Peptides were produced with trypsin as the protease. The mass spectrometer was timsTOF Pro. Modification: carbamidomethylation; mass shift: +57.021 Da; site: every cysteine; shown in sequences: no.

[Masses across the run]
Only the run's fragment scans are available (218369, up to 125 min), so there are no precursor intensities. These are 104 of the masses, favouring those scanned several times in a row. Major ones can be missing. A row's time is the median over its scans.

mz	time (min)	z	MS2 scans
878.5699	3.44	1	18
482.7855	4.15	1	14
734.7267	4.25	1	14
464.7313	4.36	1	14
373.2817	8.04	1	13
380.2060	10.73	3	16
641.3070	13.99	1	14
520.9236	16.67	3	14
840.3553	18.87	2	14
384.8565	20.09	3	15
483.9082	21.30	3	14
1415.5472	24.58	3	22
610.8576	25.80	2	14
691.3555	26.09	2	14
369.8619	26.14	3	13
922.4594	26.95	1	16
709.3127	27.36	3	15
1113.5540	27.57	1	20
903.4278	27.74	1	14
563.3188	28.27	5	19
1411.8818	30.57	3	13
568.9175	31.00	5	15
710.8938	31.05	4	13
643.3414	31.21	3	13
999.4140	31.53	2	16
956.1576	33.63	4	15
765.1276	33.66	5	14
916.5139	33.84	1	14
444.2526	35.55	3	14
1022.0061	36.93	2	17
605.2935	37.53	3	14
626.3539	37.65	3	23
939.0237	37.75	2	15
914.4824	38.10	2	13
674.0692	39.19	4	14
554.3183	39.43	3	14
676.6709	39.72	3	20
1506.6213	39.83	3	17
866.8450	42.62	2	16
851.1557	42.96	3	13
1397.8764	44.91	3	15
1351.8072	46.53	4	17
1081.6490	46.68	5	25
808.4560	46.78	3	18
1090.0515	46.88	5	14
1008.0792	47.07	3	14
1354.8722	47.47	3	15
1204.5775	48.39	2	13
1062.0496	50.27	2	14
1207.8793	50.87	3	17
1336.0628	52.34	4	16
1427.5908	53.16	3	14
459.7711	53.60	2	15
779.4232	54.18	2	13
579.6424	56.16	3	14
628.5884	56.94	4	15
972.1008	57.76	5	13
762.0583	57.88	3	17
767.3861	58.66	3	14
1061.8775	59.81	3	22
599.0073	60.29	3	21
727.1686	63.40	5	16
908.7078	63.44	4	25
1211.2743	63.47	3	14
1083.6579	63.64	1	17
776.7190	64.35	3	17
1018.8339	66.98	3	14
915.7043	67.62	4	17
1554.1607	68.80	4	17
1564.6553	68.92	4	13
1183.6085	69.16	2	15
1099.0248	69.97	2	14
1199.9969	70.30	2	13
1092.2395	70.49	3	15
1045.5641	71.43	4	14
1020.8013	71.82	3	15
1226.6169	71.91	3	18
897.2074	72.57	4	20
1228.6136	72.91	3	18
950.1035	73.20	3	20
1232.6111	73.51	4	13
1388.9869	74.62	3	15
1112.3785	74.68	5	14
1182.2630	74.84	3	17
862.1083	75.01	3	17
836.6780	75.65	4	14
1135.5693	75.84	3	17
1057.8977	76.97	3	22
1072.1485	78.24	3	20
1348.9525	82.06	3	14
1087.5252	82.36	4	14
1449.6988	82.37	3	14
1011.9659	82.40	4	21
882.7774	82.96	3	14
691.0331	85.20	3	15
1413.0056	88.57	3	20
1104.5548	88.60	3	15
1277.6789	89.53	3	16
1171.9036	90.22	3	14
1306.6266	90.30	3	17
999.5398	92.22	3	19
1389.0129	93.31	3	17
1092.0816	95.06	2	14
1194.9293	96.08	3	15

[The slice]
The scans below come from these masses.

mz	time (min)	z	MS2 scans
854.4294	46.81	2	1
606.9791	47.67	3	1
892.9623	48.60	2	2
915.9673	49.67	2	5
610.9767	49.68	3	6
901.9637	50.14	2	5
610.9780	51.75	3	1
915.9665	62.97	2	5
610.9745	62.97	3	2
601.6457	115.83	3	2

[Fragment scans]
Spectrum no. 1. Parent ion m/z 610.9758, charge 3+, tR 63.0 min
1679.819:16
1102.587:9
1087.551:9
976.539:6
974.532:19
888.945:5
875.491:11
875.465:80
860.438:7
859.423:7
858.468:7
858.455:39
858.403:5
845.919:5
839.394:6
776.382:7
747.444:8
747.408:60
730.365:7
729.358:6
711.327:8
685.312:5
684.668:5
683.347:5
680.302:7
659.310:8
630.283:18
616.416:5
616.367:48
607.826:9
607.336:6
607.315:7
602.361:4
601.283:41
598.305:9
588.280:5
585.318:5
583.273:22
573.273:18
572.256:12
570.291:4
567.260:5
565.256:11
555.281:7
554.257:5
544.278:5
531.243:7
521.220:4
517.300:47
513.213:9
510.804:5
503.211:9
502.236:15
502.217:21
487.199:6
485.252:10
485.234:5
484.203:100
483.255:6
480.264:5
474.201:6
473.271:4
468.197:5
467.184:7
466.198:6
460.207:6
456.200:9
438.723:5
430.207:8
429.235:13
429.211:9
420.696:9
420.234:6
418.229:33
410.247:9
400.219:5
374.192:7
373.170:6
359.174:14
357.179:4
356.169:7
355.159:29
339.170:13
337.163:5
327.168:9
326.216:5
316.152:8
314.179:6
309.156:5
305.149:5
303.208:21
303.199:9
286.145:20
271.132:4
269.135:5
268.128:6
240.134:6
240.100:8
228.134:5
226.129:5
Suggested sequence: [Formyl]-LGSSEVQQVQMVVDGVK - 75% or LGS[Formyl]SEVQQVQMVVDGVK - 10%
Identified fragments, taking the likeliest candidate: 228.134: int VQ, 268.128: b3-H2O, 286.145: b3, 303.199: y3, 316.152: int SEV, 355.159: b4-H2O, 357.179: int EVQ, 359.174: int VQM, 373.170: b4, 400.219: y4-H2O, 418.229: y4, 429.235: y8-H2O++, 484.203: b5-H2O, 485.234: int EVQQ, 502.217: b5, 517.300: y5, 583.273: b6-H2O, 601.283: b6, 607.315: y11-NH3++, 616.367: y6, 711.327: b7-H2O, 747.408: y7, 839.394: b8-H2O, 858.455: y8-NH3, 875.465: y8, 974.532: y9, 1102.587: y10

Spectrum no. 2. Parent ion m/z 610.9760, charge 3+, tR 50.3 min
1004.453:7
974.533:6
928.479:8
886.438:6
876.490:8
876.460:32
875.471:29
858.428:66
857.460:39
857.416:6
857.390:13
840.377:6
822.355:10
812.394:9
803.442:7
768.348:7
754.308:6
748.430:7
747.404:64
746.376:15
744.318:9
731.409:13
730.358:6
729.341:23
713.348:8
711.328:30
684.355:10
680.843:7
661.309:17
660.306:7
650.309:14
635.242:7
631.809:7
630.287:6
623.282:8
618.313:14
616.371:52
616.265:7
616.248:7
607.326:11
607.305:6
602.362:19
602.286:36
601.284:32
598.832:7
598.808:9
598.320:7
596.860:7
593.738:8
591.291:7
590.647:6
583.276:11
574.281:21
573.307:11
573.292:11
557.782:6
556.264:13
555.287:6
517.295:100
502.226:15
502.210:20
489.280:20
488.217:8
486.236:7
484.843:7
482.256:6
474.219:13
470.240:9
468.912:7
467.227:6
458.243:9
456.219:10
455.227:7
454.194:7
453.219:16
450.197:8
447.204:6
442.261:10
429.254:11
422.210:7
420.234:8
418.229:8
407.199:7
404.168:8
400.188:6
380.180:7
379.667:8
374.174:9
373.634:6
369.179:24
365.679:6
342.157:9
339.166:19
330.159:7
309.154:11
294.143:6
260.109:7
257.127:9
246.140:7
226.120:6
Suggested sequence: [Formyl]-LGSSEVQQVQMVVDGVK - 75%
Identified fragments: 418.229: y4, 458.243: int VQMV, 474.219: a5, 502.210: b5, 517.295: y5, 583.276: b6-H2O, 601.284: b6, 607.326: y11-NH3++, 616.371: y6, 711.328: b7-H2O, 729.341: b7, 747.404: y7, 840.377: b8-NH3, 857.390: b8, 857.460: y8-H2O, 858.428: y8-NH3, 875.471: y8, 974.533: y9

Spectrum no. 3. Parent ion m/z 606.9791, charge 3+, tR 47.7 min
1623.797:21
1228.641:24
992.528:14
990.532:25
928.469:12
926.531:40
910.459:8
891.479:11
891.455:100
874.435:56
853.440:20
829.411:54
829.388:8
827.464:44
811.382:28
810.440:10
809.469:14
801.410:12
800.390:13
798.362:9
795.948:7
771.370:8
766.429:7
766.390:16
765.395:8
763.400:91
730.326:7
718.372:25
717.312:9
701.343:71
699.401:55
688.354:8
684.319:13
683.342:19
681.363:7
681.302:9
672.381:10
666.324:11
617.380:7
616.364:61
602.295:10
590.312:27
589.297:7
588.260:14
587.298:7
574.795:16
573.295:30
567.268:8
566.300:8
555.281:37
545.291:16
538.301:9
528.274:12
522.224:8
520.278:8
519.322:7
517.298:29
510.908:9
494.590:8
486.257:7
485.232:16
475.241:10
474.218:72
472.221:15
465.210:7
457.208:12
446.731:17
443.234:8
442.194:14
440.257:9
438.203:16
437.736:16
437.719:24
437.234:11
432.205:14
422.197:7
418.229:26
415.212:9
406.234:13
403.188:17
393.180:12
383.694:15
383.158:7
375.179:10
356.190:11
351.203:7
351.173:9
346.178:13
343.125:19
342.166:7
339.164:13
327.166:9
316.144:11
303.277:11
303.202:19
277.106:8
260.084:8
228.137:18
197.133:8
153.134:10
Suggested sequence: LGSSEVQQVQM[Oxidation]VVDGVK - 99%
Identified fragments: 303.202: y3, 327.166: b4-H2O, 346.178: int M[Oxidation]VV, 356.190: int VQQ, 418.229: y4, 437.234: y8-H2O++, 437.719: y8-NH3++, 474.218: b5, 485.232: int EVQQ, 517.298: y5, 545.291: a6, 555.281: b6-H2O, 573.295: b6, 616.364: y6, 683.342: b7-H2O, 684.319: b7-NH3, 699.401: y7-CH4SO, 701.343: b7, 763.400: y7, 801.410: a8, 811.382: b8-H2O, 827.464: y8-CH4SO, 829.411: b8, 874.435: y8-NH3, 891.455: y8, 910.459: b9-H2O, 926.531: y9-CH4SO, 928.469: b9, 990.532: y9, 1228.641: y11-H2O

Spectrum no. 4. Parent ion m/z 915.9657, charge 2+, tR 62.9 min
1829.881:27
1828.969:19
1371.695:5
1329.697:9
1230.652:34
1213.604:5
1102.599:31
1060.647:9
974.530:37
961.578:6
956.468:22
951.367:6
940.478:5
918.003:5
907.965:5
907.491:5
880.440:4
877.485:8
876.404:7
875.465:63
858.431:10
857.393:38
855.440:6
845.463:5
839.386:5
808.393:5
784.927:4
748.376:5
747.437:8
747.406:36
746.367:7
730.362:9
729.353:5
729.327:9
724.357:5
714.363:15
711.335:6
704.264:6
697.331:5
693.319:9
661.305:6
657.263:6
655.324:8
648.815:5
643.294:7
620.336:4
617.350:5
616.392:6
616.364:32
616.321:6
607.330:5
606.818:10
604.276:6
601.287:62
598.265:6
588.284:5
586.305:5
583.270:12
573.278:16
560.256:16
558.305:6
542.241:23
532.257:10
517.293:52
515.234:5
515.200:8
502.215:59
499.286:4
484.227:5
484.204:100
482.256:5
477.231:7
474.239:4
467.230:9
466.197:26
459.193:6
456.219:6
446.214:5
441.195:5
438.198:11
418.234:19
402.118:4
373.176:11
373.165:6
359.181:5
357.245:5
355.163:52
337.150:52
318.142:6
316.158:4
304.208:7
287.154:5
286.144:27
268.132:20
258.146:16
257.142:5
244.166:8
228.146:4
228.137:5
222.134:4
Against scan 3, the neutral mass is about 12.00 Da heavier. Recurring here: that scan's y4, y5 and y6.
Suggested sequence: [Formyl]-LGSSEVQQVQMVVDGVK - 90%
Identified fragments: 228.137: int VQ, 258.146: a3, 268.132: b3-H2O, 286.144: b3, 355.163: b4-H2O, 373.176: b4, 418.234: y4, 484.204: b5-H2O, 499.286: y5-H2O, 502.215: b5, 517.293: y5, 583.270: b6-H2O, 601.287: b6, 606.818: y11-H2O++, 616.364: y6, 711.335: b7-H2O, 729.353: b7, 747.406: y7, 808.393: y15-NH3++, 839.386: b8-H2O, 857.393: b8, 858.431: y8-NH3, 875.465: y8, 956.468: b9, 974.530: y9, 1102.599: y10, 1213.604: y11-NH3, 1230.652: y11, 1329.697: y12

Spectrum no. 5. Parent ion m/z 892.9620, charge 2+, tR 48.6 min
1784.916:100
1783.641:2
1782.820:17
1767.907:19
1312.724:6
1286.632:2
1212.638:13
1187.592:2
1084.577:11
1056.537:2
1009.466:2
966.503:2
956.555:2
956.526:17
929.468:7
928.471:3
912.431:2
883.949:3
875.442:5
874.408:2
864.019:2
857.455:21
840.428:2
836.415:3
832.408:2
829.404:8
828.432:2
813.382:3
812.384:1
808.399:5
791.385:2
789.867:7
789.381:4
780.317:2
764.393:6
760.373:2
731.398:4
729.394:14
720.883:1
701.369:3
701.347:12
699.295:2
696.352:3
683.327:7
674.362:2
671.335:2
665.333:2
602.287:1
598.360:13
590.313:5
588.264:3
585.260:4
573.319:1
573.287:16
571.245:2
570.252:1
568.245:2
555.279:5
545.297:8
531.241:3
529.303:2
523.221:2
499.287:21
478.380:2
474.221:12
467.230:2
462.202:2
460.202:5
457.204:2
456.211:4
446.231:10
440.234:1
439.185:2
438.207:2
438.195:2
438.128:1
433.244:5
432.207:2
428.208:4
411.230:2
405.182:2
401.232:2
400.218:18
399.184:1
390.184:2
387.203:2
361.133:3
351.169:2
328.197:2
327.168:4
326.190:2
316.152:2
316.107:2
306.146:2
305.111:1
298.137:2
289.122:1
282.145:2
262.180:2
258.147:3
Compared with scan 3, the neutral mass is about 34.01 Da lighter. Recurring here: scan 3's b5, b6, b7, b8 and b9. Shifted by that mass: that scan's y7 to 729.394, y8 to 857.455, y9 to 956.526.
Suggested sequence: LGSSEVQQVQMVVD[Dehydrated]GVK - 85%
Identified fragments: 258.147: b3, 298.137: int SEV-H2O, 316.152: int SEV, 327.168: b4-H2O, 361.133: int GSSE, 400.218: y4, 456.211: b5-H2O, 474.221: b5, 499.287: y5, 555.279: b6-H2O, 573.287: b6, 598.360: y6, 683.327: b7-H2O, 701.347: b7, 720.883: y13++, 729.394: y7, 764.393: y14++, 812.384: b8-NH3, 829.404: b8, 836.415: y16++, 840.428: y8-NH3, 857.455: y8, 883.949: p-H2O++, 928.471: b9, 956.526: y9, 1056.537: b10, 1084.577: y10, 1187.592: b11, 1212.638: y11, 1286.632: b12, 1784.916: p

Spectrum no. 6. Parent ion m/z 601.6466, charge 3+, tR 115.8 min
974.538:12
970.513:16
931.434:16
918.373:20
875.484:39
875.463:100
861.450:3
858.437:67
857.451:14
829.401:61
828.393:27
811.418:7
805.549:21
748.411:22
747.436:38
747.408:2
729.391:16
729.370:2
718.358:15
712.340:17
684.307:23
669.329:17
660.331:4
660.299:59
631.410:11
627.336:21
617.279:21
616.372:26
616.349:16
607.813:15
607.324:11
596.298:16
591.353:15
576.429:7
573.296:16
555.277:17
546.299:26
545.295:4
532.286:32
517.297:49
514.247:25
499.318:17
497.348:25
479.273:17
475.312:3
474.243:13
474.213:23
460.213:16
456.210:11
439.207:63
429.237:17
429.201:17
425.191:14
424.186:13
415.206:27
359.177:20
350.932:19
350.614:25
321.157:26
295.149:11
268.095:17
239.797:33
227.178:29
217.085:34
Relative to scan 3, this peptide measures about 16.00 Da lighter. Recurring here: that scan's b5, b6, b8, y5 and y6. Shifted by that mass: that scan's y7 to 747.408, y8 to 875.463, y9 to 974.538.
Suggested sequence: LGSSEVQQVQMVVDGVK - 90%
Identified fragments: 359.177: int VQM, 429.237: y8-H2O++, 456.210: b5-H2O, 474.213: b5, 517.297: y5, 545.295: a6, 555.277: b6-H2O, 573.296: b6, 607.324: y11-NH3++, 616.372: y6, 684.307: b7-NH3, 729.391: y7-H2O, 747.408: y7, 829.401: b8, 857.451: y8-H2O, 858.437: y8-NH3, 875.463: y8, 974.538: y9

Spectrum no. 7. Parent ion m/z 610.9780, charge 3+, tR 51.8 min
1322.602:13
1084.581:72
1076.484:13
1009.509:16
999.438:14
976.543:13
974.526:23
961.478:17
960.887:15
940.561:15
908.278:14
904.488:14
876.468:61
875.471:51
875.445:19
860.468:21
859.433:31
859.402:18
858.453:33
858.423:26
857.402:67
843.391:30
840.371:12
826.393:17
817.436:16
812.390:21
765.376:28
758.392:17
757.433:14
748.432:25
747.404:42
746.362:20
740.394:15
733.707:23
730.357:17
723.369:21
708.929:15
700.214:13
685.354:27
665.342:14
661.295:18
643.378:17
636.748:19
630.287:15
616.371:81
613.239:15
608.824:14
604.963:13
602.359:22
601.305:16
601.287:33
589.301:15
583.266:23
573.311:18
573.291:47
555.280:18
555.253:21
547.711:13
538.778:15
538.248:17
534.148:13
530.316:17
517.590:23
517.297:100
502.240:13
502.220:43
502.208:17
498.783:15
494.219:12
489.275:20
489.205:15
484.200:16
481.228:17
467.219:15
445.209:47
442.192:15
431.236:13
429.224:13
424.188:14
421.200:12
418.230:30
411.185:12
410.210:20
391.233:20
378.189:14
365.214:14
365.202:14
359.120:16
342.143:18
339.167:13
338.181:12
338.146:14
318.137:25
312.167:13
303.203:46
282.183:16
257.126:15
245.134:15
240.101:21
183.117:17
Same neutral mass as scan 4, in a different charge state, but 11 min earlier. Recurring here: scan 4's b6, b8, y4, y5, y6, y7, y8 and y9.
Suggested sequence: [Formyl]-LGSSEVQQVQMVVDGVK - 75% or LGS[Formyl]SEVQQVQMVVDGVK - 10% or LGSS[Formyl]EVQQVQMVVDGVK - 10%
Identified fragments, taking the likeliest candidate: 303.203: y3, 365.202: y7-H2O++, 418.230: y4, 429.224: y8-H2O++, 484.200: b5-H2O, 502.220: b5, 517.297: y5, 573.291: a6, 583.266: b6-H2O, 601.287: b6, 616.371: y6, 747.404: y7, 840.371: b8-NH3, 857.402: b8, 858.453: y8-NH3, 875.471: y8, 974.526: y9, 1084.581: y10-H2O

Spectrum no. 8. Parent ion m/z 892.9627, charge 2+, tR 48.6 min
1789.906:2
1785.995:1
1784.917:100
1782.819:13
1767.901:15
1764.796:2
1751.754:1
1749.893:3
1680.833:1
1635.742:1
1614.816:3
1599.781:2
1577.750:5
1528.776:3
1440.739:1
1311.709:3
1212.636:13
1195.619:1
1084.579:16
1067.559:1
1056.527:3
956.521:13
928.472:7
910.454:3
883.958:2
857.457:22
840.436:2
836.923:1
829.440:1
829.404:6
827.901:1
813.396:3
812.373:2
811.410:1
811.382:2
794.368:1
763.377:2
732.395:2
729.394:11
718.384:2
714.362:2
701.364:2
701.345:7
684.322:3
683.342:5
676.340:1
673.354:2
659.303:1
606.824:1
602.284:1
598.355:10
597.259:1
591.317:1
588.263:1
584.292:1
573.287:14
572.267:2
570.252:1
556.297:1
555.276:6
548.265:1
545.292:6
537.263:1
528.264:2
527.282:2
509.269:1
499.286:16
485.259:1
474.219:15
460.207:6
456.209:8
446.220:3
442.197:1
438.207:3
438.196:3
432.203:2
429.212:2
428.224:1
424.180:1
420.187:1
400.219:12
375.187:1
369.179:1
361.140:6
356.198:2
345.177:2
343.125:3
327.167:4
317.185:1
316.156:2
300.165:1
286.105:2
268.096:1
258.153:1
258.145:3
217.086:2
The same precursor as scan 5 and at about the same time. The peaks in common include scan 5's y4, y5, y6, y7, y8, y9, y10 and y11.
Suggested sequence: LGSSEVQQVQMVVD[Dehydrated]GVK - 85%
Identified fragments: 258.145: b3, 327.167: b4-H2O, 345.177: b4, 400.219: y4, 456.209: b5-H2O, 474.219: b5, 499.286: y5, 545.292: a6, 555.276: b6-H2O, 573.287: b6, 598.355: y6, 606.824: y11++, 673.354: a7, 683.342: b7-H2O, 684.322: b7-NH3, 701.345: b7, 729.394: y7, 812.373: b8-NH3, 827.901: y16-NH3++, 829.404: b8, 857.457: y8, 883.958: p-H2O++, 910.454: b9-H2O, 928.472: b9, 956.521: y9, 1056.527: b10, 1067.559: y10-NH3, 1084.579: y10, 1195.619: y11-NH3, 1212.636: y11, 1311.709: y12, 1440.739: y13, 1614.816: y15, 1784.917: p

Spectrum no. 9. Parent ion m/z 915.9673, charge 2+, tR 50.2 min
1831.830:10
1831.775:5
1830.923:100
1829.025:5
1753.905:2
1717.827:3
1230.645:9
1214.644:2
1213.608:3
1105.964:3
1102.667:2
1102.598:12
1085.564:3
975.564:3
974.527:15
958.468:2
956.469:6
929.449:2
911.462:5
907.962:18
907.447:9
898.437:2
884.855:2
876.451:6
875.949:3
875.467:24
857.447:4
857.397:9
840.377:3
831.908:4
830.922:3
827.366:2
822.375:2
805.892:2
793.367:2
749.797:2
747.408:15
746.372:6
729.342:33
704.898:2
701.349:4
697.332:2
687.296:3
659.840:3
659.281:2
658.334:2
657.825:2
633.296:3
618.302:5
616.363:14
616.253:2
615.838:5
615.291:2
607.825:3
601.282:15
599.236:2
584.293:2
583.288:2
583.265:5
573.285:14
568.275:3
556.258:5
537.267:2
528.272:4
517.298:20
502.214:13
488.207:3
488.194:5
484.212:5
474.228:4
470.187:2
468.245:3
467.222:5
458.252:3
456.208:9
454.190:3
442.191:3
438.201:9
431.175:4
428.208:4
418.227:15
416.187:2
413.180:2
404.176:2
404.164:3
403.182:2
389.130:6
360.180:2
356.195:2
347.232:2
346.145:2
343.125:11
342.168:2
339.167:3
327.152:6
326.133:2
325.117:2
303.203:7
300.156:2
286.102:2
The same precursor as scan 4, but 13 min earlier. The peaks in common include that scan's y4, y5, y6, y7, y8, y9, y10 and y11.
Suggested sequence: [Formyl]-LGSSEVQQVQMVVDGVK - 70% or LGS[Formyl]SEVQQVQMVVDGVK - 10% or LGSS[Formyl]EVQQVQMVVDGVK - 10%
Identified fragments, taking the likeliest candidate: 303.203: y3, 356.195: int VQQ, 403.182: int SSEV, 418.227: y4, 484.212: b5-H2O, 502.214: b5, 517.298: y5, 573.285: a6, 583.265: b6-H2O, 601.282: b6, 615.838: y11++, 616.363: y6, 701.349: a7, 729.342: b7, 747.408: y7, 840.377: b8-NH3, 857.397: b8, 857.447: y8-H2O, 875.467: y8, 907.447: p-NH3++, 956.469: b9, 974.527: y9, 1085.564: y10-NH3, 1102.598: y10, 1213.608: y11-NH3, 1230.645: y11, 1830.923: p

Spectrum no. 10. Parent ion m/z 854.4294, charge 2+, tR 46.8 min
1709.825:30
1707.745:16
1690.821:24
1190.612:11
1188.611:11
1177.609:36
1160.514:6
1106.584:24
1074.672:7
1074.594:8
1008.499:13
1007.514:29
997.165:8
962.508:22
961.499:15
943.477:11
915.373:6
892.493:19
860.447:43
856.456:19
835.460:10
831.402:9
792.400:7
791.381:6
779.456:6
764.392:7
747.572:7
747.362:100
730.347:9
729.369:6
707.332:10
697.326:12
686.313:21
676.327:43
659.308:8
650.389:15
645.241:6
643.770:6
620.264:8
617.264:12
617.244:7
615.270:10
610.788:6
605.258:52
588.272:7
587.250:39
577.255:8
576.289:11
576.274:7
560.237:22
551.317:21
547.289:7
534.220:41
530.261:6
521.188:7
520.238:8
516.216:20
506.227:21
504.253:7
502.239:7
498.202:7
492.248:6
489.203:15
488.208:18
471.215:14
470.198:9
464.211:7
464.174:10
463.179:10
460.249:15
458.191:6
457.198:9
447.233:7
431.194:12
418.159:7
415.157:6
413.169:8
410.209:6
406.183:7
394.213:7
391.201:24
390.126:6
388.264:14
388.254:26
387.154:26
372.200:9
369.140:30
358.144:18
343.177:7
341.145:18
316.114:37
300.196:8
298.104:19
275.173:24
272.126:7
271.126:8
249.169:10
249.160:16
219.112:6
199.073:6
Suggested sequence: YINENLTIATDDLGR - 99%
Identified fragments: 249.160: a2, 391.201: b3, 460.249: y4, 492.248: a4, 502.239: b4-H2O, 520.238: b4, 617.264: b5-NH3, 659.308: y6-NH3, 676.327: y6, 729.369: b6-H2O, 730.347: b6-NH3, 747.362: b6, 764.392: y14-NH3++, 831.402: b7-NH3, 860.447: y8, 943.477: b8-H2O, 961.499: b8, 1074.594: y10, 1188.611: y11

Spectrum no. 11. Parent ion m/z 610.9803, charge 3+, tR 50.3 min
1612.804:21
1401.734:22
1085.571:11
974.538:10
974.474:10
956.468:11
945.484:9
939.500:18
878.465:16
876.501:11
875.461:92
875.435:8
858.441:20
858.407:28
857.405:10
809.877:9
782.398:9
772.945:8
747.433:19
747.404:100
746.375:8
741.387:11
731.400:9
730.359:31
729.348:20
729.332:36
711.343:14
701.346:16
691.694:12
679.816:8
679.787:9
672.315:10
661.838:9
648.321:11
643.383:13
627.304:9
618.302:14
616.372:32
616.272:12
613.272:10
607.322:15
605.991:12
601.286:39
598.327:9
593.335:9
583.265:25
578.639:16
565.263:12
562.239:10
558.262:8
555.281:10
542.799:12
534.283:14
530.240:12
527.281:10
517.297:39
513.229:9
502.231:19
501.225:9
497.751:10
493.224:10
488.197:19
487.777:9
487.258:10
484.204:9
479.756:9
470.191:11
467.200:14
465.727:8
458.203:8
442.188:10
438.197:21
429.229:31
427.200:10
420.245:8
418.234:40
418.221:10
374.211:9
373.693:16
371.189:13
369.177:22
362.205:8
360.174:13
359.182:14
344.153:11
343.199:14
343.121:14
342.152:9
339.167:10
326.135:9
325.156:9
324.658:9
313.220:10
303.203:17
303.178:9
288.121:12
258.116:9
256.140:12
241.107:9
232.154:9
The same neutral mass as scan 4, in a different charge state, but 13 min earlier. Recurring here: that scan's b8, b9, y4, y5, y6, y7, y8 and y9.
Suggested sequence: [Formyl]-LGSSEVQQVQMVVDGVK - 70% or LGS[Formyl]SEVQQVQMVVDGVK - 5% or LGSS[Formyl]EVQQVQMVVDGVK - 5%
Identified fragments, taking the likeliest candidate: 303.203: y3, 374.211: y7++, 418.234: y4, 429.229: y8-H2O++, 484.204: b5-H2O, 487.777: y9++, 517.297: y5, 542.799: y10-H2O++, 583.265: b6-H2O, 601.286: b6, 607.322: y11-NH3++, 616.372: y6, 701.346: a7, 711.343: b7-H2O, 729.348: b7, 747.404: y7, 857.405: b8, 858.441: y8-NH3, 875.461: y8, 956.468: b9, 974.538: y9, 1085.571: y10-NH3

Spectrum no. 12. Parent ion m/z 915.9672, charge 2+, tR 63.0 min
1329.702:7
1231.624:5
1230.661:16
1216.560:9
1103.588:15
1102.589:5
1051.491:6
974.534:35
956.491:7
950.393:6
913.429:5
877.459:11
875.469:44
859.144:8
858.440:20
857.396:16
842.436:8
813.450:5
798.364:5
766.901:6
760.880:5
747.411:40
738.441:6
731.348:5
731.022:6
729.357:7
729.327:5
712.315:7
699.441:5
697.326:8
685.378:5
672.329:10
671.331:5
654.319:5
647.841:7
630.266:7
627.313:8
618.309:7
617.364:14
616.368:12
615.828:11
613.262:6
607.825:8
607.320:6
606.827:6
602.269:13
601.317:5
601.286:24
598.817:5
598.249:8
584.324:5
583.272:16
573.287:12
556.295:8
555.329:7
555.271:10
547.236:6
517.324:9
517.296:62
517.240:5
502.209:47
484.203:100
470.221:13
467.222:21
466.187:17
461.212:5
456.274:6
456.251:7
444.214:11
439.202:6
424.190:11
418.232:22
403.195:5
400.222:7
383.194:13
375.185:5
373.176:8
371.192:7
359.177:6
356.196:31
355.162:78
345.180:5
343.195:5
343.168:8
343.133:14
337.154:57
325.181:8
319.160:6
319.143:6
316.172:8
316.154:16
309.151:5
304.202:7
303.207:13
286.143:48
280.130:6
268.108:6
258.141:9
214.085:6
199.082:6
The same precursor as scan 4 and at about the same time. Recurring here: that scan's y5, y6, y7, y8, y9, y10, y11 and y12.
Suggested sequence: [Formyl]-LGSSEVQQVQMVVDGVK - 85%
Identified fragments: 258.141: a3, 286.143: b3, 303.207: y3, 345.180: a4, 355.162: b4-H2O, 356.196: int VQQ, 359.177: int VQM, 371.192: int VVDG, 373.176: b4, 400.222: y4-H2O, 418.232: y4, 484.203: b5-H2O, 502.209: b5, 517.296: y5, 573.287: a6, 583.272: b6-H2O, 601.286: b6, 606.827: y11-H2O++, 607.320: y11-NH3++, 607.825: y11-NH3++ isotope, 615.828: y11++, 616.368: y6, 712.315: b7-NH3, 729.327: b7, 747.411: y7, 857.396: b8, 858.440: y8-NH3, 875.469: y8, 974.534: y9, 1102.589: y10, 1230.661: y11, 1329.702: y12

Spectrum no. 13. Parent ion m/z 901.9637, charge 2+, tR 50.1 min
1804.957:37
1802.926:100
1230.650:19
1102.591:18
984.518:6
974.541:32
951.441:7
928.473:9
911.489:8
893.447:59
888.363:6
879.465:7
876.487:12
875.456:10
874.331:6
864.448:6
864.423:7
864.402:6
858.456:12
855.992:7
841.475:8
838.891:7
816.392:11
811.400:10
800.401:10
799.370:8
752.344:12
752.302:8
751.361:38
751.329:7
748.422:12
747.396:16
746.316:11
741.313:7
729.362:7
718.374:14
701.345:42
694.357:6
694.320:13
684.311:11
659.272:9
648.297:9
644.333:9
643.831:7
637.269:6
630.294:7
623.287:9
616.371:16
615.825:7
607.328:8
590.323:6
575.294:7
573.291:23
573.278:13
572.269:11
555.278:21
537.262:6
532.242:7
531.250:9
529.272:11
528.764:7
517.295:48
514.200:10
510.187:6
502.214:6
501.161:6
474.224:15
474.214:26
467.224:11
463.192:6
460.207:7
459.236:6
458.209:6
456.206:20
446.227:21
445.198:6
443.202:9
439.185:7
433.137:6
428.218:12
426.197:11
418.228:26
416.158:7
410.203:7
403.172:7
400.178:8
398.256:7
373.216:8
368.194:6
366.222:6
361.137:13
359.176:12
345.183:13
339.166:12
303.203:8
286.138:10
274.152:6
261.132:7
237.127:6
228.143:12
Same neutral mass as scan 6, at another charge, but 66 min earlier. Recurring here: that scan's b5, b6, y5, y6, y7, y8 and y9.
Suggested sequence: LGSSEVQQVQMVVDGVK - 99%
Identified fragments: 303.203: y3, 345.183: b4, 359.176: int VQM, 361.137: int GSSE, 418.228: y4, 446.227: a5, 456.206: b5-H2O, 474.224: b5, 517.295: y5, 555.278: b6-H2O, 573.291: b6, 607.328: y11-NH3++, 615.825: y11++, 616.371: y6, 684.311: b7-NH3, 701.345: b7, 747.396: y7, 811.400: b8-H2O, 875.456: y8, 893.447: p-NH3++, 928.473: b9, 974.541: y9, 1102.591: y10, 1230.650: y11, 1802.926: p

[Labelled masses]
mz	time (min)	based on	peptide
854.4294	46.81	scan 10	YINENLTIATDDLGR
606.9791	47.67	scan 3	LGSSEVQQVQM[Oxidation]VVDGVK
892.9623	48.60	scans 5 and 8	LGSSEVQQVQMVVD[Dehydrated]GVK
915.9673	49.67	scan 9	[Formyl]-LGSSEVQQVQMVVDGVK (site uncertain)
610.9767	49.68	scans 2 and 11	[Formyl]-LGSSEVQQVQMVVDGVK (uncertain)
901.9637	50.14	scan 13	LGSSEVQQVQMVVDGVK
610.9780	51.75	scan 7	[Formyl]-LGSSEVQQVQMVVDGVK (site uncertain)
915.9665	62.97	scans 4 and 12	[Formyl]-LGSSEVQQVQMVVDGVK
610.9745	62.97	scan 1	[Formyl]-LGSSEVQQVQMVVDGVK (site uncertain)
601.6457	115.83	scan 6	LGSSEVQQVQMVVDGVK